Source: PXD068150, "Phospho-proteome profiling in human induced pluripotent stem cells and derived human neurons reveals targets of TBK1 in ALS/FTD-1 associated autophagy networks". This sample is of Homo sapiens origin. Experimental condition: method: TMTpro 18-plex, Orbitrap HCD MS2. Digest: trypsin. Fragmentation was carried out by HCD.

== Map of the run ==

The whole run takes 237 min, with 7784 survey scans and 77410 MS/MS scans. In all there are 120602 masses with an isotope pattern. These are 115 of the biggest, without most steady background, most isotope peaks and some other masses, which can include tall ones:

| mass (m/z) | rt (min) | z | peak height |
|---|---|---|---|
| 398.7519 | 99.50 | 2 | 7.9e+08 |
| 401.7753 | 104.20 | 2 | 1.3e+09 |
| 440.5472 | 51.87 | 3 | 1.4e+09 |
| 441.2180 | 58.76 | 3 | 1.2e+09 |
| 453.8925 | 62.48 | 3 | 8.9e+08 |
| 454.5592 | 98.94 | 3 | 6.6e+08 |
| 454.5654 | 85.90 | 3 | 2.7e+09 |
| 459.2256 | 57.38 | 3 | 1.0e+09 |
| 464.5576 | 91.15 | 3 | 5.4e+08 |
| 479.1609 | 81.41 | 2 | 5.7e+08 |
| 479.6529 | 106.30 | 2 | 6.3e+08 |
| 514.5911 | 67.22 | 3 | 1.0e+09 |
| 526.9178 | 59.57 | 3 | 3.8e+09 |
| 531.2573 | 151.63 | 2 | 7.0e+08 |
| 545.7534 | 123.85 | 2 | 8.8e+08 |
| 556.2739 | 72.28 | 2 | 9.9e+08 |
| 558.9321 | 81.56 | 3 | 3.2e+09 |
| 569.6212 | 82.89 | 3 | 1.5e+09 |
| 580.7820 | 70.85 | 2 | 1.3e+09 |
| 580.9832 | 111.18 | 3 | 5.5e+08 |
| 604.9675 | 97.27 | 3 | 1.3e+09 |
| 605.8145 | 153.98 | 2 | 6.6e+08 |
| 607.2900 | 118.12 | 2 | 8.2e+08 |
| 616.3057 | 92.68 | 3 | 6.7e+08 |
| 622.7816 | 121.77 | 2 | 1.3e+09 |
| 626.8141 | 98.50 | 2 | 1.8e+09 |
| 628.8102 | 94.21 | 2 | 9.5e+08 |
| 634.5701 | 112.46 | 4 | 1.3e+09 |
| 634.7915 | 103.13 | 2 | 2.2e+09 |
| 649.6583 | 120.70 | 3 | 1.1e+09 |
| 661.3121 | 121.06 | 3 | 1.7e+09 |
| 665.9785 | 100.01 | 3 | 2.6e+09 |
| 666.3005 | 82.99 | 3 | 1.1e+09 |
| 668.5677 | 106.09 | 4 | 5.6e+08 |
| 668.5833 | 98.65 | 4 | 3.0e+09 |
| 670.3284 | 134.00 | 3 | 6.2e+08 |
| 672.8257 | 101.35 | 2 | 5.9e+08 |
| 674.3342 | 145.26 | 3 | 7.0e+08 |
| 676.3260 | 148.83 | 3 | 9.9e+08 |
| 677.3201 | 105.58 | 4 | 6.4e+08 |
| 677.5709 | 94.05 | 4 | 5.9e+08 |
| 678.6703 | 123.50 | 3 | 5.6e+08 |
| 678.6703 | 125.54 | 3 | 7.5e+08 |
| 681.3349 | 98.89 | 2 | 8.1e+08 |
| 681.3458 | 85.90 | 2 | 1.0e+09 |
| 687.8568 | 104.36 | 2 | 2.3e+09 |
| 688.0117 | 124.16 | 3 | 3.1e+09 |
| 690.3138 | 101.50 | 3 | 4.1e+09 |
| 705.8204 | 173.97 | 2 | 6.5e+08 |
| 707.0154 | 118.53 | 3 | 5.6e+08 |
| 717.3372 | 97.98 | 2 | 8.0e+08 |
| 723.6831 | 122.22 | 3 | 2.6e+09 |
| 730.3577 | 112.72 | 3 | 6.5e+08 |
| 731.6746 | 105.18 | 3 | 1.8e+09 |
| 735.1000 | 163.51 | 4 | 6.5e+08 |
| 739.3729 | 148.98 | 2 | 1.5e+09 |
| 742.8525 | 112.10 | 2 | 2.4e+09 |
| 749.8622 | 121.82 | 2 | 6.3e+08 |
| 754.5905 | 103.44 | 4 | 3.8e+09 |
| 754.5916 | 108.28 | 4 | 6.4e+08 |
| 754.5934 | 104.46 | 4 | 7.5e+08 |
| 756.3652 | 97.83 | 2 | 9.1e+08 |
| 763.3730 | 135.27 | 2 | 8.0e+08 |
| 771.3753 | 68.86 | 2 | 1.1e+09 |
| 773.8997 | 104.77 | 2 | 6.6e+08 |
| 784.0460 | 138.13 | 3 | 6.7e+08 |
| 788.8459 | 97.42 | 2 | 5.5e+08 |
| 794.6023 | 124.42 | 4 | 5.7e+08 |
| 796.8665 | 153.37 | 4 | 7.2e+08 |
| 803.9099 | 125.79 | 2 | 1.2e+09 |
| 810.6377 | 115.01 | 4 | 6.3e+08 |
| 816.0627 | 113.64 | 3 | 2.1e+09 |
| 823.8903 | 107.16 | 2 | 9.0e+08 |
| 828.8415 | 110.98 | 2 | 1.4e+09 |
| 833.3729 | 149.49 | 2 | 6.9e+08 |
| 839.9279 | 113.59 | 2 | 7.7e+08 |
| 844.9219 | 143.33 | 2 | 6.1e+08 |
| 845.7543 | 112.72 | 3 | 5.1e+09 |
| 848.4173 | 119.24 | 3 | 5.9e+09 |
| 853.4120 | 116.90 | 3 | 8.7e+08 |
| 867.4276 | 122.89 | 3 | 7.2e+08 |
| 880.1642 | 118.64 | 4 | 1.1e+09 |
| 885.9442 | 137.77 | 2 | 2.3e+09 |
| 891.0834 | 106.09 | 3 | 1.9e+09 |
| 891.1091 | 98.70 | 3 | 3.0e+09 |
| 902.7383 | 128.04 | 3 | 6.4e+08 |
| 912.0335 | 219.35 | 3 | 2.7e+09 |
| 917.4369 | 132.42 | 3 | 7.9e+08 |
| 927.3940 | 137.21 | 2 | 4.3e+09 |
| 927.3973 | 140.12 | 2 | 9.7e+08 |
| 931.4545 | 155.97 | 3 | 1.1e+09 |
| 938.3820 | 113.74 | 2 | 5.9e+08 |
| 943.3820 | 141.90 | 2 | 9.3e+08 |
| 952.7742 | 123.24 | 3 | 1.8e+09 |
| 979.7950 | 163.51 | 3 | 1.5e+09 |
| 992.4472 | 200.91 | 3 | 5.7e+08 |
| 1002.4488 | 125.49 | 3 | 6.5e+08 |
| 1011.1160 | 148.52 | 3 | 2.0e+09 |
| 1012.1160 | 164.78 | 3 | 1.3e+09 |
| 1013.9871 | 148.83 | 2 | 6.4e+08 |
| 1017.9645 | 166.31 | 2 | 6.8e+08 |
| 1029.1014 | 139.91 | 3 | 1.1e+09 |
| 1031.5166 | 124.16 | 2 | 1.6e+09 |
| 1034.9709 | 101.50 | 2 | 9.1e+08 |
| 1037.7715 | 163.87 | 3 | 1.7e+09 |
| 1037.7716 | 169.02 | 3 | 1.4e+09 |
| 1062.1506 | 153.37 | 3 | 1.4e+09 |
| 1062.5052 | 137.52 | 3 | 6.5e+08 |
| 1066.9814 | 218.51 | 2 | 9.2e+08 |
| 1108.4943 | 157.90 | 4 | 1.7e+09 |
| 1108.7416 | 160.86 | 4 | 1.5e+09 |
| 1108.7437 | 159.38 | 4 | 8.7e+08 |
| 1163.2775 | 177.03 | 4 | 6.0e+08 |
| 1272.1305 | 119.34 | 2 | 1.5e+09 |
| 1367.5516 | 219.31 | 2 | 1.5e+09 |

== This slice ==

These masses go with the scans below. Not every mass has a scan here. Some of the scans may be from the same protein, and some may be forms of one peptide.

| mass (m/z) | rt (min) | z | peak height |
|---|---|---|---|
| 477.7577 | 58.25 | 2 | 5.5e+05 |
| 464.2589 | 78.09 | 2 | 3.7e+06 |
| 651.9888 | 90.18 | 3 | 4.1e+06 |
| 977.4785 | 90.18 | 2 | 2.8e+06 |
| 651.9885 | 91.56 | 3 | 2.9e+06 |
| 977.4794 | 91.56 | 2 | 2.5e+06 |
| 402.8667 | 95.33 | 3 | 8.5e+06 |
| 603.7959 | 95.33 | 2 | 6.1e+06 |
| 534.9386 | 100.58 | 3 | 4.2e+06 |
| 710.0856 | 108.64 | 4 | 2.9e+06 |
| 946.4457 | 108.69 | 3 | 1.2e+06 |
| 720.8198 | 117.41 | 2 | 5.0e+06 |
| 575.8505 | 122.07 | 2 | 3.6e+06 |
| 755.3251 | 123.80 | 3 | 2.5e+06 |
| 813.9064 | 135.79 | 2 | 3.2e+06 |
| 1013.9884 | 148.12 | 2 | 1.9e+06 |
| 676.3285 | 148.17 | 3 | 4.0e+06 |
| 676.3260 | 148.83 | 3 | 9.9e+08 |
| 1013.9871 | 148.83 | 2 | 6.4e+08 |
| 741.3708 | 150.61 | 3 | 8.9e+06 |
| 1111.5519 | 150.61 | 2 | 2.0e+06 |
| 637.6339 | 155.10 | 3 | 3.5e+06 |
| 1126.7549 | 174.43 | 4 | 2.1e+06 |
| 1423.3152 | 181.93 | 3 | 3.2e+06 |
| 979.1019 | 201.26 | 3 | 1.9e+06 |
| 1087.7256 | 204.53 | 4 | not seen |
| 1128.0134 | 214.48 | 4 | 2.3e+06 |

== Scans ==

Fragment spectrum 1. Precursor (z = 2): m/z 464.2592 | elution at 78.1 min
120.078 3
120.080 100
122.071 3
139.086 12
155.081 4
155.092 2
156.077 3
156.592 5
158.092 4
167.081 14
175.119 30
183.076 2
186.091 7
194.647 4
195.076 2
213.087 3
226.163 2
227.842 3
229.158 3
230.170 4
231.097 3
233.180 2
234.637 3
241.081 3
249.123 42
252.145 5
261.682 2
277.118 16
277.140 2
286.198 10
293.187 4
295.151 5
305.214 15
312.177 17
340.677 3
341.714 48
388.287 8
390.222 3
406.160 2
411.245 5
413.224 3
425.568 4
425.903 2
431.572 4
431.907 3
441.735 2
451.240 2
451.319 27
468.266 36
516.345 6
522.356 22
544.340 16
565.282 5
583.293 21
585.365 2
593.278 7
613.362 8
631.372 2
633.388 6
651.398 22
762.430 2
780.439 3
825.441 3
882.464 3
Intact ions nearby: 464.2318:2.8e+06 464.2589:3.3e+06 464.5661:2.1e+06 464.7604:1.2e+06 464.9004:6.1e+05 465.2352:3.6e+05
Hits: no reliable match

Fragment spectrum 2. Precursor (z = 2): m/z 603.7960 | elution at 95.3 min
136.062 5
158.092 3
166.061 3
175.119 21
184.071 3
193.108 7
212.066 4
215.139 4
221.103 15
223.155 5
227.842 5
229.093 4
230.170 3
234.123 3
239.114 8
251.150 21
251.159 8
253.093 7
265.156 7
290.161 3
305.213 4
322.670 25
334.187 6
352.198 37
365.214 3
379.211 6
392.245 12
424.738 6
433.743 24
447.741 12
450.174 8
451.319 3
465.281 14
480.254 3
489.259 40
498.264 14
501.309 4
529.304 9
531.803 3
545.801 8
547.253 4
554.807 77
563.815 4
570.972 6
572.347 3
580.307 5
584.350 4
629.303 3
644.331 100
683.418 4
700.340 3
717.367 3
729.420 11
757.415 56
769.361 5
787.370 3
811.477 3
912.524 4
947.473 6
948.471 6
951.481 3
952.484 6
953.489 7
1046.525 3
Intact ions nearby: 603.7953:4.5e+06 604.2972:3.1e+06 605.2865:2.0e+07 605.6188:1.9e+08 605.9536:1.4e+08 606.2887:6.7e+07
Hits:
  [TMTpro]-SHDLHT[Phospho]L (99%)
Protein: Arf-GAP with coiled-coil, ANK repeat and PH domain-containing protein 1 (ACAP1, Q15027)
Fragment assignments: 450.174 (y(3)); 392.245 (b(1)); 529.304 (b(2)); 644.331 (b(3)); 757.415 (b(4)); 379.211 (b(4)^2+); 447.741 (b(5)^2+); 215.139 (y(2)-H3PO4); 352.198 (y(3)-H3PO4); 465.281 (y(4)-H3PO4); 580.307 (y(5)-H3PO4); 717.367 (y(6)-H3PO4); 489.259 (b(6)-H3PO4^2+); 501.309 (a(2)); 729.420 (a(4)); 554.807 (precursor-H3PO4^2+); 223.155 (int(LH-CO)); 251.150 (int(LH)); 253.093 (int(HD)); 305.213 (intact tag)

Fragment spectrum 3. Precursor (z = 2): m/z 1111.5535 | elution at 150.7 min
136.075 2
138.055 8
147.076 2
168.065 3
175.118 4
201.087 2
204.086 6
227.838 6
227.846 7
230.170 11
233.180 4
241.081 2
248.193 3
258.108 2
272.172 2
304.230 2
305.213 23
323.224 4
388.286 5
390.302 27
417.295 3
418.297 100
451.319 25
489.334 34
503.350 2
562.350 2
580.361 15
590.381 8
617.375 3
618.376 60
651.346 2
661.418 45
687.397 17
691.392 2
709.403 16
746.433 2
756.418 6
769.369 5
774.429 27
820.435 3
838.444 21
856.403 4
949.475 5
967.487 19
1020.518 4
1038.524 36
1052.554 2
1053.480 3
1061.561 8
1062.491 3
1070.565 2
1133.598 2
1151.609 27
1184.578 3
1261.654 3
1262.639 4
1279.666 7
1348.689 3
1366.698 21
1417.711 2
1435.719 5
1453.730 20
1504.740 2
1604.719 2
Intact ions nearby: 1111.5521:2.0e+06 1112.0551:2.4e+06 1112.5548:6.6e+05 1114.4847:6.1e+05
Hits:
  [TMTpro]-IAEC[Trioxidation]SSQLAEEEEK[TMTpro] (90%)
Protein: Myosin-10 (MYH10, P35580)
Fragment assignments: 451.319 (y(1)); 580.361 (y(2)); 709.403 (y(3)); 838.444 (y(4)); 967.487 (y(5)); 1038.524 (y(6)); 1151.609 (y(7)); 1279.666 (y(8)); 1366.698 (y(9)); 1453.730 (y(10)); 1604.719 (y(11)); 418.297 (b(1)); 489.334 (b(2)); 618.376 (b(3)); 769.369 (b(4)); 856.403 (b(5)); 1184.578 (b(8)); 562.350 (y(2)-H2O); 691.392 (y(3)-H2O); 820.435 (y(4)-H2O); 949.475 (y(5)-H2O); 1020.518 (y(6)-H2O); 1133.598 (y(7)-H2O); 1261.654 (y(8)-H2O); 1262.639 (y(8)-NH3); 1348.689 (y(9)-H2O); 1435.719 (y(10)-H2O); 1053.480 (b(7)-H2O); 390.302 (a(1)); 590.381 (a(3)); 201.087 (int(AE)); 305.213 (intact tag)

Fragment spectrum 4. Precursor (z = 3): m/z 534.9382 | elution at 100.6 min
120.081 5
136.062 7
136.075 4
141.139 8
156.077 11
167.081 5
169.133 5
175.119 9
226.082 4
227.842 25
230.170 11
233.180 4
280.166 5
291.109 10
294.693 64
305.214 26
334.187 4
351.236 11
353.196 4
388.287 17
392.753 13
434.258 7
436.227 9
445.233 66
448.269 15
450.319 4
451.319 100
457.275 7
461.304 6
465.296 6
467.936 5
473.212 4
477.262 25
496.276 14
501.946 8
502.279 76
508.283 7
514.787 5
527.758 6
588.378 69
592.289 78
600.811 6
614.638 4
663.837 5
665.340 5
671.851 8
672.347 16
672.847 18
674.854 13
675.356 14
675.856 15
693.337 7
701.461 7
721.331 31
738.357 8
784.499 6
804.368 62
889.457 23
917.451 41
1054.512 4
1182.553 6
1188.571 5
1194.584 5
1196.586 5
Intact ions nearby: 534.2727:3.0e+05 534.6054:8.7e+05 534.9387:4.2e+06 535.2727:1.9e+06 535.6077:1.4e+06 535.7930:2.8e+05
Hits:
  [TMTpro]-GDDET[Phospho]LHK[TMTpro] (99%)
Protein: Myosin-10 (MYH10, P35580)
Fragment assignments: 451.319 (y(1)); 588.378 (y(2)); 294.693 (y(2)^2+); 701.461 (y(3)); 351.236 (y(3)^2+); 477.262 (b(2)); 592.289 (b(3)); 721.331 (b(4)); 784.499 (y(4)-H3PO4); 392.753 (y(4)-H3PO4^2+); 457.275 (y(5)-H3PO4^2+); 514.787 (y(6)-H3PO4^2+); 804.368 (b(5)-H3PO4); 917.451 (b(6)-H3PO4); 1054.512 (b(7)-H3PO4); 527.758 (b(7)-H3PO4^2+); 693.337 (a(4)); 502.279 (precursor-H3PO4^3+); 305.214 (intact tag)

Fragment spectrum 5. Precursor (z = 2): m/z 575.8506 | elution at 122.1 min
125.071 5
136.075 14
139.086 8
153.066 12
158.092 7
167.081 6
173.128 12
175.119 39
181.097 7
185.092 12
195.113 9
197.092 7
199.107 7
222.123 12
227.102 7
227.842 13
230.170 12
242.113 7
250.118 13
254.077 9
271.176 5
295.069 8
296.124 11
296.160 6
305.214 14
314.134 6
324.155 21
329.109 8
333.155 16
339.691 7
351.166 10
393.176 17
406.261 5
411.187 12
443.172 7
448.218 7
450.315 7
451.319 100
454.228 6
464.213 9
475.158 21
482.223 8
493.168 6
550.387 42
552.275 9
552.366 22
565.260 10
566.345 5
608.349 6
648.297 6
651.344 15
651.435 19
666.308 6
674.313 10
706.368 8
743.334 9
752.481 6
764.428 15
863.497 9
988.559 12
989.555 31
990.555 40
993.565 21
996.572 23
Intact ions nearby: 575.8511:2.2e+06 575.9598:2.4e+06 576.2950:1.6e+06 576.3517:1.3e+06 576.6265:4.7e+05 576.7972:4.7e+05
Hits:
  [TMTpro]-SC[Carbamidomethyl]VIVIR (55%)
  [TMTpro]-SC[Carbamidomethyl]VIVLR (15%)
Protein: Spermatid perinuclear RNA-binding protein (STRBP, Q96SI9) (or a close relative), if the peptide is right
Fragment assignments, assuming the first: 175.119 (y(1)); 552.275 (b(2)); 651.344 (b(3)); 764.428 (b(4)); 863.497 (b(5)); 158.092 (y(1)-NH3); 271.176 (y(2)-NH3); 305.214 (intact tag)

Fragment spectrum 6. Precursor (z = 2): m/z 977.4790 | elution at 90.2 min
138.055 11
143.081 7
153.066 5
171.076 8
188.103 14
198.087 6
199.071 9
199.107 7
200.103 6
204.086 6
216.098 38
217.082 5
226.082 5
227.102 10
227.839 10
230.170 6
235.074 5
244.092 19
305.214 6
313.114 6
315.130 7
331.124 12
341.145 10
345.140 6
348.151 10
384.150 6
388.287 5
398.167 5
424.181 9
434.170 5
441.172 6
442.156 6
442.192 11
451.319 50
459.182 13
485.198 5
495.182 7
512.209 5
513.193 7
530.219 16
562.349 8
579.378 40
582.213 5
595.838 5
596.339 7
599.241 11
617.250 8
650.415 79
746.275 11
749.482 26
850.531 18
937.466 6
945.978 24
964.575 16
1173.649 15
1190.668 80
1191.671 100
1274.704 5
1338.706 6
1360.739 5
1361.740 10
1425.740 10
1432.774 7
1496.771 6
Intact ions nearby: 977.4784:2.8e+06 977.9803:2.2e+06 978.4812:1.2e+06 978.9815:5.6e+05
Hits:
  NTDQASM[Oxidation]PENTVAQK[TMTpro] (99%)
Protein: Myosin-10 (MYH10, P35580)
Fragment assignments: 451.319 (y(1)); 579.378 (y(2)); 650.415 (y(3)); 749.482 (y(4)); 850.531 (y(5)); 964.575 (y(6)); 1190.668 (y(8)); 595.838 (y(8)^2+); 216.098 (b(2)); 331.124 (b(3)); 459.182 (b(4)); 530.219 (b(5)); 617.250 (b(6)); 562.349 (y(2)-NH3); 1173.649 (y(8)-NH3); 1360.739 (y(10)-CH4SO); 198.087 (b(2)-H2O); 199.071 (b(2)-NH3); 313.114 (b(3)-H2O); 441.172 (b(4)-H2O); 442.156 (b(4)-NH3); 512.209 (b(5)-H2O); 513.193 (b(5)-NH3); 599.241 (b(6)-H2O); 746.275 (b(7)-H2O); 188.103 (a(2)); 199.107 (int(PE-CO)); 200.103 (int(QA)); 217.082 (int(TD)); 227.102 (int(PE)); 235.074 (int(SM[Oxidation])); 244.092 (int(DQ)); 315.130 (int(DQA)); 341.145 (int(PEN)); 345.140 (int(TDQ)); 434.170 (int(QASM[Oxidation])); 442.192 (int(PENT)); 305.214 (intact tag); 1191.671 (y(8) iso1)

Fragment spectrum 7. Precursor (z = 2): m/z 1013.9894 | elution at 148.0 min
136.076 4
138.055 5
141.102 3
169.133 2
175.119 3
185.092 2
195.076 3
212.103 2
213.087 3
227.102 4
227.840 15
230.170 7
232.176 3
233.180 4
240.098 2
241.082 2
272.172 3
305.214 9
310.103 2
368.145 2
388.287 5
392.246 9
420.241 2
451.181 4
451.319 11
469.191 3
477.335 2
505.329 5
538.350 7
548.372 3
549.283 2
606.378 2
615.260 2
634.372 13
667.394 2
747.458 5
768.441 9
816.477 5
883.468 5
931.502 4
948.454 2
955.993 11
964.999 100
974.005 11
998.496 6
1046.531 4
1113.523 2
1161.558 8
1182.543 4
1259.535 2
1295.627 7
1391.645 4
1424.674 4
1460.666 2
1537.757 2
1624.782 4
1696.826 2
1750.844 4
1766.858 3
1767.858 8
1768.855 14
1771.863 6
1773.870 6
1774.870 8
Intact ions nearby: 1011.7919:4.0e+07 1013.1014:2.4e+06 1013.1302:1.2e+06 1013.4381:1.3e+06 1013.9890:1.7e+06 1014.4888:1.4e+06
Hits:
  [TMTpro]-SLELS[Phospho]DDDTESK[TMTpro] (99%)
Protein: Myosin-10 (MYH10, P35580)
Fragment assignments: 451.319 (y(1)); 538.350 (y(2)); 667.394 (y(3)); 768.441 (y(4)); 883.468 (y(5)); 998.496 (y(6)); 1113.523 (y(7)); 392.246 (b(1)); 505.329 (b(2)); 634.372 (b(3)); 747.458 (b(4)); 1259.535 (b(8)); 1182.543 (y(8)-H3PO4); 1295.627 (y(9)-H3PO4); 1424.674 (y(10)-H3PO4); 1537.757 (y(11)-H3PO4); 816.477 (b(5)-H3PO4); 931.502 (b(6)-H3PO4); 1046.531 (b(7)-H3PO4); 1161.558 (b(8)-H3PO4); 1391.645 (b(10)-H3PO4); 477.335 (a(2)); 606.378 (a(3)); 964.999 (precursor-H3PO4^2+); 305.214 (intact tag)

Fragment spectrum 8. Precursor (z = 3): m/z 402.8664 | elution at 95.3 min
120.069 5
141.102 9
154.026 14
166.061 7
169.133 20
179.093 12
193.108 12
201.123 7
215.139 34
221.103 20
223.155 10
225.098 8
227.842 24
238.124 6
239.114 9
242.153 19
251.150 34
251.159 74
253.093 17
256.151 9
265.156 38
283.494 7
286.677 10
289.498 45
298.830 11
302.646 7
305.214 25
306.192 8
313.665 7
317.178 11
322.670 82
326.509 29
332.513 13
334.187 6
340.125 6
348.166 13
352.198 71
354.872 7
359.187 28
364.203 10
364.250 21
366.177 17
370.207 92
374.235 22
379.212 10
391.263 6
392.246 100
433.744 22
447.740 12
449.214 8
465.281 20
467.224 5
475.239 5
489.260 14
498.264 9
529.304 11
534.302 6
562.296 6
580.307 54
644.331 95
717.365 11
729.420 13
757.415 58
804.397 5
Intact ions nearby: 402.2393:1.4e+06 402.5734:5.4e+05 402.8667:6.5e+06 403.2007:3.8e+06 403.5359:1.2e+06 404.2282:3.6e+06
The same neutral mass as scan 2, at another charge and at about the same time. The peaks in common include scan 2's b(1), b(2), b(3), b(4), b(4)^2+ and b(5)^2+.
Hits:
  [TMTpro]-SHDLHT[Phospho]L (99%)
Protein: Arf-GAP with coiled-coil, ANK repeat and PH domain-containing protein 1 (ACAP1, Q15027)
Fragment assignments: 392.246 (b(1)); 529.304 (b(2)); 265.156 (b(2)^2+); 644.331 (b(3)); 322.670 (b(3)^2+); 757.415 (b(4)); 379.212 (b(4)^2+); 447.740 (b(5)^2+); 215.139 (y(2)-H3PO4); 352.198 (y(3)-H3PO4); 465.281 (y(4)-H3PO4); 580.307 (y(5)-H3PO4); 717.365 (y(6)-H3PO4); 359.187 (y(6)-H3PO4^2+); 256.151 (b(2)-H2O^2+); 313.665 (b(3)-H2O^2+); 489.260 (b(6)-H3PO4^2+); 364.250 (a(1)); 729.420 (a(4)); 370.207 (precursor-H3PO4^3+); 223.155 (int(LH-CO)); 225.098 (int(HD-CO)); 251.150 (int(LH)); 253.093 (int(HD)); 366.177 (int(HDL)); 305.214 (intact tag)

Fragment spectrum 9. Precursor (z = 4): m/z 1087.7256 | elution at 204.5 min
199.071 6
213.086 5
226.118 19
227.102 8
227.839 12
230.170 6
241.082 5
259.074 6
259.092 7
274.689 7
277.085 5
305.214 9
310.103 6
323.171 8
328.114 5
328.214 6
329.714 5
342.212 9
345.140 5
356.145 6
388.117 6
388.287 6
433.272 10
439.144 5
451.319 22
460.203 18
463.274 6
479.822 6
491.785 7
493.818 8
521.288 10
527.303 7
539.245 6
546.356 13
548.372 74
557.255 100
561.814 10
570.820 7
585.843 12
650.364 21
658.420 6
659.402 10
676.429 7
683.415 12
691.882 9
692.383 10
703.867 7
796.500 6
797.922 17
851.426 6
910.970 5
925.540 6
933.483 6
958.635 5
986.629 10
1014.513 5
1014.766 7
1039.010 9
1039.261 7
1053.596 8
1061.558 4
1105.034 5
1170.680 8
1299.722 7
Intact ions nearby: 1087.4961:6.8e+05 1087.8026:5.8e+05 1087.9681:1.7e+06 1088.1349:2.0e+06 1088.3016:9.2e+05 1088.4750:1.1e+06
Hits:
  [TMTpro]-QLHLEGASLELS[Phospho]DDDTES[Phospho]K[TMTpro]TS[Phospho]DVNETQPPQSE (10%)
  [TMTpro]-QLHLEGASLELSDDDTES[Phospho]K[TMTpro]TS[Phospho]DVNET[Phospho]QPPQSE (5%)
  [TMTpro]-QLHLEGASLELSDDDTES[Phospho]K[TMTpro]T[Phospho]S[Phospho]DVNETQPPQSE (5%)
  [TMTpro]-QLHLEGASLELSDDDT[Phospho]ES[Phospho]K[TMTpro]TS[Phospho]DVNETQPPQSE (5%)
Protein: Myosin-10 (MYH10, P35580), if the peptide is right
Fragment assignments, assuming the first: 460.203 (y(4)); 557.255 (y(5)); 433.272 (b(1)); 546.356 (b(2)); 683.415 (b(3)); 342.212 (b(3)^2+); 796.500 (b(4)); 925.540 (b(5)); 463.274 (b(5)^2+); 491.785 (b(6)^2+); 1053.596 (b(7)); 527.303 (b(7)^2+); 570.820 (b(8)^2+); 691.882 (b(10)^2+); 345.140 (y(3)-H2O); 539.245 (y(5)-H2O); 561.814 (b(8)-H2O^2+); 323.171 (int(QPP)); 305.214 (intact tag); 692.383 (b(10)^2+ iso1)

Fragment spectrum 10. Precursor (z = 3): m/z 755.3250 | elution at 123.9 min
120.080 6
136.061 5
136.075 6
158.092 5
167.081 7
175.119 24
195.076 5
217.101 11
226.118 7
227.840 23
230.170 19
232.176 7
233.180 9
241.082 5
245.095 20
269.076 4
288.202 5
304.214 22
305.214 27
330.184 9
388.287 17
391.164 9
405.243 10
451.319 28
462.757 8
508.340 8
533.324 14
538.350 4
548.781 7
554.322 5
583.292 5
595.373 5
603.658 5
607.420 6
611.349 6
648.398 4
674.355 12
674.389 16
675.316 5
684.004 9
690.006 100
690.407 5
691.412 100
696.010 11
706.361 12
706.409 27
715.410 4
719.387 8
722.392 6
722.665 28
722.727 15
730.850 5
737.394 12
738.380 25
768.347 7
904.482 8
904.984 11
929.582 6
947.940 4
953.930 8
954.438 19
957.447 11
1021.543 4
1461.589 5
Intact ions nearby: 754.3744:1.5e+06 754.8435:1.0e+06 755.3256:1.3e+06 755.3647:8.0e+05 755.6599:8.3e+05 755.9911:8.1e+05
Hits:
  [TMTpro]-LDADS[Phospho]DS[Phospho]GDDSDK[TMTpro]R (99%)
Protein: Isoform 3 of Kinesin-like protein KIF1B (KIF1B, O60333-3)
Fragment assignments: 175.119 (y(1)); 607.420 (y(2)); 304.214 (y(2)^2+); 405.243 (y(4)^2+); 462.757 (y(5)^2+); 548.781 (y(7)^2+); 533.324 (b(2)); 719.387 (b(4)); 158.092 (y(1)-NH3); 583.292 (y(8)-H3PO4^2+); 722.665 (precursor-H3PO4^3+); 305.214 (intact tag)

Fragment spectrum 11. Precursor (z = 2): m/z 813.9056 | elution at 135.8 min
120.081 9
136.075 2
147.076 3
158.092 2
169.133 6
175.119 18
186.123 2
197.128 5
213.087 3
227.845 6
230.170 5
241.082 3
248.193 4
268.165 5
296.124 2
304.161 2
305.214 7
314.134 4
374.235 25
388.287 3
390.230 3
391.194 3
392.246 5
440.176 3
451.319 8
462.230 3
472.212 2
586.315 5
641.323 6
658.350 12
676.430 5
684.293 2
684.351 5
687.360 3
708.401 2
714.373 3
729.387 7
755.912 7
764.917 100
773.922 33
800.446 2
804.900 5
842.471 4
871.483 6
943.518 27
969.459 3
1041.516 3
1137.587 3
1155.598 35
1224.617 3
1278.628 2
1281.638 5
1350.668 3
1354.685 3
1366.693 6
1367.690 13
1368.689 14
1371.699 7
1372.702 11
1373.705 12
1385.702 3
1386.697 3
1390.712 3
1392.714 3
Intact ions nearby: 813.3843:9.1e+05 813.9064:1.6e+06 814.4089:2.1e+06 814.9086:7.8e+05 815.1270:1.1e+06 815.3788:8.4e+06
Hits:
  [TMTpro]-S[Phospho]PDTLAPVASER (99%)
Protein: CBP80/20-dependent translation initiation factor (CTIF, O43310)
Fragment assignments: 175.119 (y(1)); 304.161 (y(2)); 391.194 (y(3)); 462.230 (y(4)); 658.350 (y(6)); 729.387 (y(7)); 842.471 (y(8)); 943.518 (y(9)); 1155.598 (y(11)); 472.212 (b(1)); 684.293 (b(3)); 969.459 (b(6)); 158.092 (y(1)-NH3); 641.323 (y(6)-NH3); 1041.516 (y(10)-NH3); 1137.587 (y(11)-H2O); 586.315 (b(3)-H3PO4); 687.360 (b(4)-H3PO4); 800.446 (b(5)-H3PO4); 871.483 (b(6)-H3PO4); 764.917 (precursor-H3PO4^2+); 804.900 (precursor-H2O^2+); 169.133 (int(PV-CO)); 197.128 (int(PV)); 213.087 (int(PD)); 268.165 (int(APV)); 296.124 (int(PDT-H2O)); 314.134 (int(PDT)); 305.214 (intact tag)

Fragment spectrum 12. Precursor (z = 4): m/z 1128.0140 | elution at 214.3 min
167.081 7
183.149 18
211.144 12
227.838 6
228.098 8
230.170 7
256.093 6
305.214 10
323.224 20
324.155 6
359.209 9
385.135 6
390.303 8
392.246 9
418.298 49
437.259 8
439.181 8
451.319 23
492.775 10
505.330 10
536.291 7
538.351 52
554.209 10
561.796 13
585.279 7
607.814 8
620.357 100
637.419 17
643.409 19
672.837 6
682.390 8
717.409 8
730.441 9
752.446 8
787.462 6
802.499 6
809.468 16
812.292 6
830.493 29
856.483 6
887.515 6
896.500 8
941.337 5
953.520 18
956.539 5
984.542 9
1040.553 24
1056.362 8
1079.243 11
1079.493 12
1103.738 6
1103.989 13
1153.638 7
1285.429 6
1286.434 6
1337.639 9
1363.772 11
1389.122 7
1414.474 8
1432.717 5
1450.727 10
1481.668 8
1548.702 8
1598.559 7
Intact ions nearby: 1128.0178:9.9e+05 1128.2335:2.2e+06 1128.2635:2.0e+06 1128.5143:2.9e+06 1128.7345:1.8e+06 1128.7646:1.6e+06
Hits:
  [TMTpro]-LPQSGS[Phospho]QSS[Phospho]VIPSPPEDDEEEDNDEPLLSGSGDVSK[TMTpro] (90%)
Protein: Rab GTPase-activating protein 1 (RABGAP1, Q9Y3P9)
Fragment assignments: 451.319 (y(1)); 538.351 (y(2)); 637.419 (y(3)); 752.446 (y(4)); 809.468 (y(5)); 896.500 (y(6)); 953.520 (y(7)); 1040.553 (y(8)); 1153.638 (y(9)); 1363.772 (y(11)); 682.390 (y(11)^2+); 1389.122 (y(23)^2+); 418.298 (b(1)); 643.409 (b(3)); 730.441 (b(4)); 787.462 (b(5)); 1548.702 (b(11)); 856.483 (b(6)-H3PO4); 984.542 (b(7)-H3PO4); 1337.639 (b(10)-H3PO4); 1450.727 (b(11)-H3PO4); 390.303 (a(1)); 183.149 (int(IP-CO)); 211.144 (int(IP)); 324.155 (int(PPE)); 439.181 (int(PPED)); 554.209 (int(PPEDD)); 305.214 (intact tag)

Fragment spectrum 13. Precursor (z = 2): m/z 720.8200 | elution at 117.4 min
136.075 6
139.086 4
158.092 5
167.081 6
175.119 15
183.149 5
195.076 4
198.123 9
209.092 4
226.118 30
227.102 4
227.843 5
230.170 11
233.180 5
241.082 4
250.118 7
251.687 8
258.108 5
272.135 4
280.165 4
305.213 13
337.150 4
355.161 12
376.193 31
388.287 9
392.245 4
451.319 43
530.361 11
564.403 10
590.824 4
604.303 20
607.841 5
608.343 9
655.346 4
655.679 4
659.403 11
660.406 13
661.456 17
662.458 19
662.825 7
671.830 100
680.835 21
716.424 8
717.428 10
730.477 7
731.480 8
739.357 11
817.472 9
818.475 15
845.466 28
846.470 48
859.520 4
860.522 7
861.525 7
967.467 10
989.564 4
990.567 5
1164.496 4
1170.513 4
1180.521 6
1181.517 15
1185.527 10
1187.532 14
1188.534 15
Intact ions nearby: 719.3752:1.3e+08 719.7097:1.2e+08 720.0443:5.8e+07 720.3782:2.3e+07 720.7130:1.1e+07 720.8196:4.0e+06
Hits:
  [TMTpro]-SYS[Phospho]DLDSNR (90%)
  [TMTpro]-S[Phospho]YSDLDSNR (10%)
Protein: Peroxisome proliferator-activated receptor gamma coactivator-related protein 1 (PPRC1, Q5VV67)
Fragment assignments, assuming the first: 175.119 (y(1)); 376.193 (y(3)); 604.303 (y(5)); 392.245 (b(1)); 158.092 (y(1)-NH3); 272.135 (y(2)-NH3); 739.357 (b(4)-H3PO4); 967.467 (b(6)-H3PO4); 671.830 (precursor-H3PO4^2+); 136.075 (Y immonium); 305.213 (intact tag)

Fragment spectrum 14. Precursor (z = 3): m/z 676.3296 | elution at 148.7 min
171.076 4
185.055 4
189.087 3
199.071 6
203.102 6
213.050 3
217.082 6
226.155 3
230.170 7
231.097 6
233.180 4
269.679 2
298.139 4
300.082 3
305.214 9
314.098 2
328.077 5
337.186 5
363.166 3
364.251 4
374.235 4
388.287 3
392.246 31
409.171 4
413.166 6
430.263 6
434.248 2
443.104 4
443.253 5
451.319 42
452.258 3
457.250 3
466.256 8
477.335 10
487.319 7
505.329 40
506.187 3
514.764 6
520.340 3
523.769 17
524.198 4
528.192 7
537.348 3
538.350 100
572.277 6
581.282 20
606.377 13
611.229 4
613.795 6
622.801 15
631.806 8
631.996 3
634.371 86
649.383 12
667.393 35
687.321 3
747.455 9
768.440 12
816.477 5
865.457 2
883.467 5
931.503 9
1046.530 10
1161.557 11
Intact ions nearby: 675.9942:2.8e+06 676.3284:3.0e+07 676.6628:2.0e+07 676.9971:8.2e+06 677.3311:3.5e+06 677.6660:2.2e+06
The same neutral mass as scan 7, at another charge. Recurring here: scan 7's b(2), b(3), b(4), y(1), y(2), y(3), y(4) and y(5).
Hits:
  [TMTpro]-SLELS[Phospho]DDDTESK[TMTpro] (99%)
Protein: Myosin-10 (MYH10, P35580)
Fragment assignments: 451.319 (y(1)); 538.350 (y(2)); 269.679 (y(2)^2+); 667.393 (y(3)); 768.440 (y(4)); 883.467 (y(5)); 392.246 (b(1)); 505.329 (b(2)); 634.371 (b(3)); 747.455 (b(4)); 520.340 (y(2)-H2O); 649.383 (y(3)-H2O); 865.457 (y(5)-H2O); 487.319 (b(2)-H2O); 816.477 (b(5)-H3PO4); 931.503 (b(6)-H3PO4); 1046.530 (b(7)-H3PO4); 1161.557 (b(8)-H3PO4); 364.251 (a(1)); 477.335 (a(2)); 606.377 (a(3)); 189.087 (int(DT-CO)); 199.071 (int(DT-H2O)); 203.102 (int(TE-CO)); 217.082 (int(DT)); 231.097 (int(TE)); 305.214 (intact tag)

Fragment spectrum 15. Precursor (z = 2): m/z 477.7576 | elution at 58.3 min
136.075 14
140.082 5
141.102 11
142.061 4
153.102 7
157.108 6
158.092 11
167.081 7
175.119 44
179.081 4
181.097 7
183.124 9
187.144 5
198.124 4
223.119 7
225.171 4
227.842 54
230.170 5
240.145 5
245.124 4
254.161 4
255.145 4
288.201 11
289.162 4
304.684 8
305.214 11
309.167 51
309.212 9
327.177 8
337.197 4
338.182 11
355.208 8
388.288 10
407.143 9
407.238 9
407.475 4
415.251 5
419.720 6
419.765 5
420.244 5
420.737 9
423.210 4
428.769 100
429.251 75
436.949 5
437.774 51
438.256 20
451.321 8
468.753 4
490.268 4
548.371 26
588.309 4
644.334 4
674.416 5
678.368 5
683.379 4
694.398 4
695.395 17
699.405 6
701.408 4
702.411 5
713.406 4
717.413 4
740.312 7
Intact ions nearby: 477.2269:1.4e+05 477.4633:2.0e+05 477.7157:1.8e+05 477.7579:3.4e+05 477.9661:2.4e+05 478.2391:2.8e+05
Hits: unidentified

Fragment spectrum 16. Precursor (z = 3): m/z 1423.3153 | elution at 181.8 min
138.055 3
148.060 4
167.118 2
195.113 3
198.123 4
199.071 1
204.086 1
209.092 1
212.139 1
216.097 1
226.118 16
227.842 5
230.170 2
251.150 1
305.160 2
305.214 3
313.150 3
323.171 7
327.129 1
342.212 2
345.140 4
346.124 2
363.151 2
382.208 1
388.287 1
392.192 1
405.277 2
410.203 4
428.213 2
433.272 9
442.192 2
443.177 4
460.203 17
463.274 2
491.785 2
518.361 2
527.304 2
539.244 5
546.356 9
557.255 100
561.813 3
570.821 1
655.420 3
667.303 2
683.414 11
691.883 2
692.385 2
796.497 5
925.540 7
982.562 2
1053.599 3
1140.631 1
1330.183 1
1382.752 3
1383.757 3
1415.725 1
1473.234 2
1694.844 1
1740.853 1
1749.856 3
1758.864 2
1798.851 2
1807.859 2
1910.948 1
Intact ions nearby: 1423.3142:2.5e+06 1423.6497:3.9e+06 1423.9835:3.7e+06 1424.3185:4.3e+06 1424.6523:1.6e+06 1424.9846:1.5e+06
Hits:
  [TMTpro]-QLHLEGASLELS[Phospho]DDDTESK[TMTpro]TS[Phospho]DVNETQPPQSE (15%)
  [TMTpro]-QLHLEGASLELSDDDTES[Phospho]K[TMTpro]TS[Phospho]DVNETQPPQSE (15%)
  [TMTpro]-QLHLEGASLELSDDDT[Phospho]ESK[TMTpro]TS[Phospho]DVNETQPPQSE (10%)
  [TMTpro]-QLHLEGASLELS[Phospho]DDDTESK[TMTpro]T[Phospho]SDVNETQPPQSE (5%)
Protein: Myosin-10 (MYH10, P35580), if the peptide is right
Fragment assignments, assuming the first: 148.060 (y(1)); 363.151 (y(3)); 460.203 (y(4)); 557.255 (y(5)); 433.272 (b(1)); 546.356 (b(2)); 683.414 (b(3)); 342.212 (b(3)^2+); 796.497 (b(4)); 925.540 (b(5)); 463.274 (b(5)^2+); 982.562 (b(6)); 491.785 (b(6)^2+); 1053.599 (b(7)); 527.304 (b(7)^2+); 1140.631 (b(8)); 570.821 (b(8)^2+); 1382.752 (b(10)); 691.883 (b(10)^2+); 345.140 (y(3)-H2O); 346.124 (y(3)-NH3); 442.192 (y(4)-H2O); 443.177 (y(4)-NH3); 539.244 (y(5)-H2O); 667.303 (y(6)-H2O); 561.813 (b(8)-H2O^2+); 1330.183 (b(19)-H3PO4^2+); 405.277 (a(1)); 518.361 (a(2)); 655.420 (a(3)); 167.118 (int(PP-CO)); 195.113 (int(PP)); 198.123 (int(QP-CO)); 216.097 (int(QS)); 226.118 (int(QP)); 251.150 (int(LH)); 313.150 (int(PQS)); 323.171 (int(QPP)); 410.203 (int(PPQS)); 305.214 (intact tag); 692.385 (b(10)^2+ iso1); 1383.757 (b(10) iso1)

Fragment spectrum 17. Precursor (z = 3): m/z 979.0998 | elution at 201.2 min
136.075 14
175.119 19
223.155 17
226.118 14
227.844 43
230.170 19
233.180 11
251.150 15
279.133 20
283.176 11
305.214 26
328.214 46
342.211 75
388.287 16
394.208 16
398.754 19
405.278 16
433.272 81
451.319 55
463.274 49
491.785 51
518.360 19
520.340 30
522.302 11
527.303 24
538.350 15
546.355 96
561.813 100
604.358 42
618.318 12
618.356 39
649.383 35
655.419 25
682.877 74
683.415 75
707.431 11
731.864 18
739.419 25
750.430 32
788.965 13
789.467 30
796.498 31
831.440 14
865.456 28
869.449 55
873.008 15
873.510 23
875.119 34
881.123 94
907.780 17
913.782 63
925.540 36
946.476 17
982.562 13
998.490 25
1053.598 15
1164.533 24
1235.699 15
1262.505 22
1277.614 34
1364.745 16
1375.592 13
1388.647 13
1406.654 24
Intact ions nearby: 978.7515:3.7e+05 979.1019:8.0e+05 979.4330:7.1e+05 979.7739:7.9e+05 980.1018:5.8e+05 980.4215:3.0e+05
Hits:
  [TMTpro]-QLHLEGAS[Phospho]LELS[Phospho]DDDTES[Phospho]K[TMTpro] (85%)
  [TMTpro]-QLHLEGAS[Phospho]LELS[Phospho]DDDT[Phospho]ESK[TMTpro] (15%)
Protein: Myosin-10 (MYH10, P35580)
Fragment assignments, assuming the first: 451.319 (y(1)); 618.318 (y(2)); 433.272 (b(1)); 546.355 (b(2)); 683.415 (b(3)); 342.211 (b(3)^2+); 796.498 (b(4)); 398.754 (b(4)^2+); 925.540 (b(5)); 463.274 (b(5)^2+); 982.562 (b(6)); 491.785 (b(6)^2+); 1053.598 (b(7)); 527.303 (b(7)^2+); 731.864 (b(10)^2+); 520.340 (y(2)-H3PO4); 649.383 (y(3)-H3PO4); 750.430 (y(4)-H3PO4); 865.456 (y(5)-H3PO4); 1262.505 (y(8)-H3PO4); 1375.592 (y(9)-H3PO4); 561.813 (b(8)-H3PO4^2+); 1235.699 (b(9)-H3PO4); 618.356 (b(9)-H3PO4^2+); 1364.745 (b(10)-H3PO4); 682.877 (b(10)-H3PO4^2+); 739.419 (b(11)-H3PO4^2+); 405.278 (a(1)); 518.360 (a(2)); 655.419 (a(3)); 223.155 (int(LH-CO)); 251.150 (int(LH)); 305.214 (intact tag)

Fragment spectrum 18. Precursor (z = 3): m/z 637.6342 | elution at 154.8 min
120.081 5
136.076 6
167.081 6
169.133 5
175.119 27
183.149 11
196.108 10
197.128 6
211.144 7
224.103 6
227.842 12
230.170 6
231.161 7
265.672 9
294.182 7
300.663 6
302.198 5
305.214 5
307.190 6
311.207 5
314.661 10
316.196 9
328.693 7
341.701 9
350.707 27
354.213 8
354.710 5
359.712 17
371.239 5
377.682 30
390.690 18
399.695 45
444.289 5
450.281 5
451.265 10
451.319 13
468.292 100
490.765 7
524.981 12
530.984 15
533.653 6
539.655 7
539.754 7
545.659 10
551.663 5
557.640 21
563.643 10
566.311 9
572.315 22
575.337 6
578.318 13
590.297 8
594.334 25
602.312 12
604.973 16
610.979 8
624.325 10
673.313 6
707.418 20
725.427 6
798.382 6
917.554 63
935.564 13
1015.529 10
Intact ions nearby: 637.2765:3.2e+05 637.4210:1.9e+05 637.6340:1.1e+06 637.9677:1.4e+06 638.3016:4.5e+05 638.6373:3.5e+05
Hits:
  [TMTpro]-RS[Phospho]TS[Phospho]PIIGS[Phospho]PPVR (95%)
Protein: Protein PAT1 homolog 1 (PATL1, Q86TB9)
Fragment assignments: 175.119 (y(1)); 371.239 (y(3)); 468.292 (y(4)); 1015.529 (y(9)); 231.161 (b(1)^2+); 314.661 (b(2)^2+); 354.213 (y(3)-NH3); 450.281 (y(4)-H2O); 451.265 (y(4)-NH3); 594.334 (y(6)-H3PO4); 707.418 (y(7)-H3PO4); 917.554 (y(9)-H3PO4); 265.672 (b(2)-H3PO4^2+); 316.196 (b(3)-H3PO4^2+); 798.382 (b(4)-H3PO4); 399.695 (b(4)-H3PO4^2+); 673.313 (b(9)-H3PO4^2+); 604.973 (precursor-H3PO4^3+); 169.133 (int(PV-CO)); 183.149 (int(PI-CO)); 197.128 (int(PV)); 211.144 (int(PI)); 294.182 (int(PPV)); 305.214 (intact tag)

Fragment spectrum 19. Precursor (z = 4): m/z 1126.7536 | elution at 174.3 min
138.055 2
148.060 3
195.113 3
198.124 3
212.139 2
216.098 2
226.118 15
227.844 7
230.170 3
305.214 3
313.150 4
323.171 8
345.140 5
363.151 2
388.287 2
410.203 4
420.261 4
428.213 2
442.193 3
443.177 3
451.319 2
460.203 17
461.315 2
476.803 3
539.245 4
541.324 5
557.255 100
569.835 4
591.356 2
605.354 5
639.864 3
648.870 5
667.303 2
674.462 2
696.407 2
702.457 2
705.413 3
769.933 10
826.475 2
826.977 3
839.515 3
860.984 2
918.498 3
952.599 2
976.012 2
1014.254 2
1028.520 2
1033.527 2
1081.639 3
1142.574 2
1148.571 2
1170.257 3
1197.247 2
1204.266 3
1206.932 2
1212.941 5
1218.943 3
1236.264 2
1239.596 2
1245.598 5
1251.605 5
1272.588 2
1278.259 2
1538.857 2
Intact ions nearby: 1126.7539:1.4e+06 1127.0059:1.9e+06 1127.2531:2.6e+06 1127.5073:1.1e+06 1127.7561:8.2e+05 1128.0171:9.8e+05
Hits:
  [TMTpro]-RQLHLEGASLELS[Phospho]DDDTES[Phospho]K[TMTpro]TS[Phospho]DVNETQPPQSE (30%)
  [TMTpro]-RQLHLEGASLELS[Phospho]DDDTESK[TMTpro]T[Phospho]S[Phospho]DVNETQPPQSE (20%)
  [TMTpro]-RQLHLEGASLELS[Phospho]DDDTES[Phospho]K[TMTpro]T[Phospho]SDVNETQPPQSE (15%)
  [TMTpro]-RQLHLEGASLELS[Phospho]DDDTESK[TMTpro]TS[Phospho]DVNET[Phospho]QPPQSE (10%)
Protein: Myosin-10 (MYH10, P35580), if the peptide is right
Fragment assignments, assuming the first: 148.060 (y(1)); 363.151 (y(3)); 460.203 (y(4)); 557.255 (y(5)); 461.315 (b(1)); 702.457 (b(3)); 839.515 (b(4)); 420.261 (b(4)^2+); 952.599 (b(5)); 476.803 (b(5)^2+); 1081.639 (b(6)); 541.324 (b(6)^2+); 569.835 (b(7)^2+); 605.354 (b(8)^2+); 648.870 (b(9)^2+); 705.413 (b(10)^2+); 1538.857 (b(11)); 769.933 (b(11)^2+); 826.475 (b(12)^2+); 345.140 (y(3)-H2O); 442.193 (y(4)-H2O); 443.177 (y(4)-NH3); 539.245 (y(5)-H2O); 667.303 (y(6)-H2O); 639.864 (b(9)-H2O^2+); 696.407 (b(10)-H2O^2+); 860.984 (b(13)-H3PO4^2+); 918.498 (b(14)-H3PO4^2+); 976.012 (b(15)-H3PO4^2+); 1033.527 (b(16)-H3PO4^2+); 1148.571 (b(18)-H3PO4^2+); 674.462 (a(3)); 195.113 (int(PP)); 198.124 (int(QP-CO)); 216.098 (int(QS)); 226.118 (int(QP)); 313.150 (int(PQS)); 323.171 (int(QPP)); 410.203 (int(PPQS)); 305.214 (intact tag); 826.977 (b(12)^2+ iso1)

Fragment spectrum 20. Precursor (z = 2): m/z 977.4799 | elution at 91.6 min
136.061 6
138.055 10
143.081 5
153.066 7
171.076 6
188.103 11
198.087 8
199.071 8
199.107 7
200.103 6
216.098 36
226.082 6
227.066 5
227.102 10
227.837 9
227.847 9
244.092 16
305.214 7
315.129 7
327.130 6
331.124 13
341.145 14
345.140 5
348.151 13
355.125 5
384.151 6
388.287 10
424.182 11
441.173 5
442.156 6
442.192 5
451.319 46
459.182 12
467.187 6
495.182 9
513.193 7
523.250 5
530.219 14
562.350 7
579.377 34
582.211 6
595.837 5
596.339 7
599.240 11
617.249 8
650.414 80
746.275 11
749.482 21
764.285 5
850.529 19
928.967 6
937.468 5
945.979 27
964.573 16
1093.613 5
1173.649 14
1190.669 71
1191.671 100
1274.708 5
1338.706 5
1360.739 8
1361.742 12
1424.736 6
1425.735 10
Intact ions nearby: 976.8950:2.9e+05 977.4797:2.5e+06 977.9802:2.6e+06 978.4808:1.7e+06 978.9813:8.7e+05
Same precursor as scan 6. Recurring here: that scan's y(1), y(2), y(3), y(4), y(5), y(6), y(8) and y(8)^2+.
Hits:
  NTDQASM[Oxidation]PENTVAQK[TMTpro] (99%)
Protein: Myosin-10 (MYH10, P35580)
Fragment assignments: 451.319 (y(1)); 579.377 (y(2)); 650.414 (y(3)); 749.482 (y(4)); 850.529 (y(5)); 964.573 (y(6)); 1093.613 (y(7)); 1190.669 (y(8)); 595.837 (y(8)^2+); 1424.736 (y(10)); 216.098 (b(2)); 331.124 (b(3)); 459.182 (b(4)); 530.219 (b(5)); 617.249 (b(6)); 764.285 (b(7)); 562.350 (y(2)-NH3); 1173.649 (y(8)-NH3); 1360.739 (y(10)-CH4SO); 198.087 (b(2)-H2O); 199.071 (b(2)-NH3); 441.173 (b(4)-H2O); 442.156 (b(4)-NH3); 513.193 (b(5)-NH3); 599.240 (b(6)-H2O); 746.275 (b(7)-H2O); 188.103 (a(2)); 199.107 (int(PE-CO)); 200.103 (int(QA)); 227.102 (int(PE)); 244.092 (int(DQ)); 315.129 (int(DQA)); 327.130 (int(TDQ-H2O)); 341.145 (int(PEN)); 345.140 (int(TDQ)); 442.192 (int(PENT)); 305.214 (intact tag); 596.339 (y(8)^2+ iso1); 1191.671 (y(8) iso1); 1361.742 (y(10)-CH4SO iso1)

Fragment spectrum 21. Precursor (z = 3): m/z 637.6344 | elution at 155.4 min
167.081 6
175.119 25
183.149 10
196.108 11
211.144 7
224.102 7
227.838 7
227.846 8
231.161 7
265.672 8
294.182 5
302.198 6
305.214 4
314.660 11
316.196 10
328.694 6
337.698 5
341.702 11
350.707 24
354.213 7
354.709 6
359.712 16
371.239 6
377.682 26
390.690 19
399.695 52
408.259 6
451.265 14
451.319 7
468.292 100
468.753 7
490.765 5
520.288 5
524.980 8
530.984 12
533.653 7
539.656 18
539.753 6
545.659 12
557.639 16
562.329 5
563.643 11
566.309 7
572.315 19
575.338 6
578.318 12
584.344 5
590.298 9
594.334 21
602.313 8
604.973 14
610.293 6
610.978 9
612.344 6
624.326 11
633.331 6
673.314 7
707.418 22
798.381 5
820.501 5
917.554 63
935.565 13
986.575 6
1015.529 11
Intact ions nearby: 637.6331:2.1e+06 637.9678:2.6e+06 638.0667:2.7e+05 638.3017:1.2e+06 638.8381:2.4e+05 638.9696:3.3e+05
The same precursor as scan 18. Recurring here: that scan's b(1)^2+, b(2)^2+, y(1), y(3), y(4) and y(9).
Hits:
  [TMTpro]-RS[Phospho]TS[Phospho]PIIGS[Phospho]PPVR (95%)
Protein: Protein PAT1 homolog 1 (PATL1, Q86TB9)
Fragment assignments: 175.119 (y(1)); 371.239 (y(3)); 468.292 (y(4)); 1015.529 (y(9)); 231.161 (b(1)^2+); 314.660 (b(2)^2+); 610.293 (b(7)^2+); 354.213 (y(3)-NH3); 451.265 (y(4)-NH3); 594.334 (y(6)-H3PO4); 707.418 (y(7)-H3PO4); 820.501 (y(8)-H3PO4); 917.554 (y(9)-H3PO4); 265.672 (b(2)-H3PO4^2+); 316.196 (b(3)-H3PO4^2+); 798.381 (b(4)-H3PO4); 399.695 (b(4)-H3PO4^2+); 673.314 (b(9)-H3PO4^2+); 604.973 (precursor-H3PO4^3+); 183.149 (int(PI-CO)); 211.144 (int(PI)); 294.182 (int(PPV)); 305.214 (intact tag)

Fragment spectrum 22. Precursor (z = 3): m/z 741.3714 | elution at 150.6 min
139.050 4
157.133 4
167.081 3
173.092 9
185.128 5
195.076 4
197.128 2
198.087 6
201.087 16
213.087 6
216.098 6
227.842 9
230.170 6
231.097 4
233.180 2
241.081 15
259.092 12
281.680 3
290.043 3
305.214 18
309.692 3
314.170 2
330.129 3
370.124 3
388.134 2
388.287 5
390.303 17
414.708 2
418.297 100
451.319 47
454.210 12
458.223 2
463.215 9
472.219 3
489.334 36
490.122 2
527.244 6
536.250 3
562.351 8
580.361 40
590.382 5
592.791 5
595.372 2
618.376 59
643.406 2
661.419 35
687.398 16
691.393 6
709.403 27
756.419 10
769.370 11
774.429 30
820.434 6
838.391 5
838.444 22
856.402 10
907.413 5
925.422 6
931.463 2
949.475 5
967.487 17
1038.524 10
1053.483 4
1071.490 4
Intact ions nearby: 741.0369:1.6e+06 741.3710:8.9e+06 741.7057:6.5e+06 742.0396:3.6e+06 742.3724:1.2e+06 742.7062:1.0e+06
The same neutral mass as scan 3, in a different charge state and at about the same time. Shared peaks include that scan's b(4), b(5), y(1), y(2), y(3), y(4), y(5) and y(6).
Hits:
  [TMTpro]-IAEC[Trioxidation]SSQLAEEEEK[TMTpro] (90%)
Protein: Myosin-10 (MYH10, P35580)
Fragment assignments: 451.319 (y(1)); 580.361 (y(2)); 709.403 (y(3)); 838.444 (y(4)); 967.487 (y(5)); 1038.524 (y(6)); 418.297 (b(1)); 489.334 (b(2)); 618.376 (b(3)); 769.370 (b(4)); 856.402 (b(5)); 1071.490 (b(7)); 562.351 (y(2)-H2O); 281.680 (y(2)-H2O^2+); 691.393 (y(3)-H2O); 820.434 (y(4)-H2O); 949.475 (y(5)-H2O); 838.391 (b(5)-H2O); 925.422 (b(6)-H2O); 1053.483 (b(7)-H2O); 390.303 (a(1)); 590.382 (a(3)); 157.133 (int(LA-CO)); 173.092 (int(AE-CO)); 185.128 (int(LA)); 198.087 (int(SQ-H2O)); 201.087 (int(AE)); 216.098 (int(SQ)); 231.097 (int(EE-CO)); 241.081 (int(EE-H2O)); 259.092 (int(EE)); 314.170 (int(LAE)); 330.129 (int(AEE)); 370.124 (int(EEE-H2O)); 388.134 (int(EEE)); 305.214 (intact tag)

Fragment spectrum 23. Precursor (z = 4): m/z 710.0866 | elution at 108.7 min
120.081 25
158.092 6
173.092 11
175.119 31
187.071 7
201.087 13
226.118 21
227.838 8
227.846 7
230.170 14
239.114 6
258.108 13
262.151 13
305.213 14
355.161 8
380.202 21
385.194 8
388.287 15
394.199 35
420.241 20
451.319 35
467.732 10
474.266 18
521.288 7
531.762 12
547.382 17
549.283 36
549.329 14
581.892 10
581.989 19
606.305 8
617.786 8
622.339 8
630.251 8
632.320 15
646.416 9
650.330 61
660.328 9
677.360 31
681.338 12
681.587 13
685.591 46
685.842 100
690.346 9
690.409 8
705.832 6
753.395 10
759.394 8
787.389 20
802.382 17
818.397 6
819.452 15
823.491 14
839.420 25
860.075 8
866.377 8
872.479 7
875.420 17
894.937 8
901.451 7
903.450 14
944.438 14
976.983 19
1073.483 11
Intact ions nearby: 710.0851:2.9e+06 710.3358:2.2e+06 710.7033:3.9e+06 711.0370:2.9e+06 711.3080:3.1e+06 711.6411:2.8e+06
Hits:
  [TMTpro]-DETHFQGDK[TMTpro]ES[Phospho]GGTGEGLER (99%)
Protein: Zinc finger protein 646 (ZNF646, O15015)
Fragment assignments: 175.119 (y(1)); 474.266 (y(4)); 660.328 (y(6)); 818.397 (y(8)); 875.420 (y(9)); 802.382 (y(12)^2+); 420.241 (b(1)); 549.283 (b(2)); 650.330 (b(3)); 787.389 (b(4)); 394.199 (b(4)^2+); 467.732 (b(5)^2+); 531.762 (b(6)^2+); 617.786 (b(8)^2+); 158.092 (y(1)-NH3); 944.438 (y(10)-H3PO4); 1073.483 (y(11)-H3PO4); 753.395 (y(12)-H3PO4^2+); 839.420 (y(14)-H3PO4^2+); 903.450 (y(15)-H3PO4^2+); 976.983 (y(16)-H3PO4^2+); 632.320 (b(3)-H2O); 385.194 (b(4)-H2O^2+); 521.288 (a(2)); 622.339 (a(3)); 759.394 (a(4)); 685.591 (precursor-H3PO4^4+); 705.832 (precursor-NH3^4+); 187.071 (int(GE)); 239.114 (int(TH)); 120.081 (F immonium); 305.213 (intact tag); 685.842 (precursor-H3PO4^4+ iso1)

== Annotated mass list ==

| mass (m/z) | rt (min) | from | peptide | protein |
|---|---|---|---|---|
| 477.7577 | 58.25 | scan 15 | unknown | - |
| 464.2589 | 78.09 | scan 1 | unknown | - |
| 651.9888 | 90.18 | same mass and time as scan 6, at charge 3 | NTDQASM[Oxidation]PENTVAQK[TMTpro] | MYH10 |
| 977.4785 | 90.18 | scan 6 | NTDQASM[Oxidation]PENTVAQK[TMTpro] | MYH10 |
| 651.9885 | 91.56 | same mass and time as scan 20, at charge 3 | NTDQASM[Oxidation]PENTVAQK[TMTpro] | MYH10 |
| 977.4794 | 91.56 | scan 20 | NTDQASM[Oxidation]PENTVAQK[TMTpro] | MYH10 |
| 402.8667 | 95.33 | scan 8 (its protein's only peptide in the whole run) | [TMTpro]-SHDLHT[Phospho]L | ACAP1 (rests on one peptide) |
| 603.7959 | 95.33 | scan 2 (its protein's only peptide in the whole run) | [TMTpro]-SHDLHT[Phospho]L | ACAP1 (rests on one peptide) |
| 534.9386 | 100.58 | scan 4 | [TMTpro]-GDDET[Phospho]LHK[TMTpro] | MYH10 |
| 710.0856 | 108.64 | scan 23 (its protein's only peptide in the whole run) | [TMTpro]-DETHFQGDK[TMTpro]ES[Phospho]GGTGEGLER | ZNF646 (rests on one peptide) |
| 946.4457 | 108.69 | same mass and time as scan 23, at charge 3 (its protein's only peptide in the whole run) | [TMTpro]-DETHFQGDK[TMTpro]ES[Phospho]GGTGEGLER | ZNF646 (rests on one peptide) |
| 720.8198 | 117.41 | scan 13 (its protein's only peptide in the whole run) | [TMTpro]-SYS[Phospho]DLDSNR (site uncertain) | PPRC1 (rests on one peptide) |
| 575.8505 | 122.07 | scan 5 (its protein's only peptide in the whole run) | [TMTpro]-SC[Carbamidomethyl]VIVIR (uncertain) | STRBP (or a close relative), if the peptide is right (rests on one peptide) |
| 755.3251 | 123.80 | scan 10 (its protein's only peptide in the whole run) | [TMTpro]-LDADS[Phospho]DS[Phospho]GDDSDK[TMTpro]R | KIF1B (rests on one peptide) |
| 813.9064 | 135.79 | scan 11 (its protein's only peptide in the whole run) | [TMTpro]-S[Phospho]PDTLAPVASER | CTIF (rests on one peptide) |
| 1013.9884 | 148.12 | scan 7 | [TMTpro]-SLELS[Phospho]DDDTESK[TMTpro] | MYH10 |
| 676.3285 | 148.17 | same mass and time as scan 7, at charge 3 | [TMTpro]-SLELS[Phospho]DDDTESK[TMTpro] | MYH10 |
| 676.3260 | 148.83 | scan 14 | [TMTpro]-SLELS[Phospho]DDDTESK[TMTpro] | MYH10 |
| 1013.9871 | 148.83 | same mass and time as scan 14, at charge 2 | [TMTpro]-SLELS[Phospho]DDDTESK[TMTpro] | MYH10 |
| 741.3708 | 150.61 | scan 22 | [TMTpro]-IAEC[Trioxidation]SSQLAEEEEK[TMTpro] | MYH10 |
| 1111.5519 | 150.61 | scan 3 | [TMTpro]-IAEC[Trioxidation]SSQLAEEEEK[TMTpro] | MYH10 |
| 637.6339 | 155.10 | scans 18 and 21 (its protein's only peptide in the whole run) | [TMTpro]-RS[Phospho]TS[Phospho]PIIGS[Phospho]PPVR | PATL1 (rests on one peptide) |
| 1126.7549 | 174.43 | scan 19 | [TMTpro]-RQLHLEGASLELS[Phospho]DDDTES[Phospho]K[TMTpro]TS[Phospho]DVNETQPPQSE (only a guess) | MYH10, if the peptide is right |
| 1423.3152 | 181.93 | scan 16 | [TMTpro]-QLHLEGASLELS[Phospho]DDDTESK[TMTpro]TS[Phospho]DVNETQPPQSE (only a guess) | MYH10, if the peptide is right |
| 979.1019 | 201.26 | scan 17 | [TMTpro]-QLHLEGAS[Phospho]LELS[Phospho]DDDTES[Phospho]K[TMTpro] (site uncertain) | MYH10 |
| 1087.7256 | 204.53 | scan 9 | [TMTpro]-QLHLEGASLELS[Phospho]DDDTES[Phospho]K[TMTpro]TS[Phospho]DVNETQPPQSE (only a guess) | MYH10, if the peptide is right |
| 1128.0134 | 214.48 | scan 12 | [TMTpro]-LPQSGS[Phospho]QSS[Phospho]VIPSPPEDDEEEDNDEPLLSGSGDVSK[TMTpro] | RABGAP1 |

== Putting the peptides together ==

- Scans 3, 4, 6, 7, 14, 17, 20 and 22: 5 peptides of Myosin-10 (MYH10, P35580). These scans cover residues 366-380, 1008-1021, 1099-1106 and 1945-1963 of its 1976 residues. Scans 9, 16 and 19 may belong here too.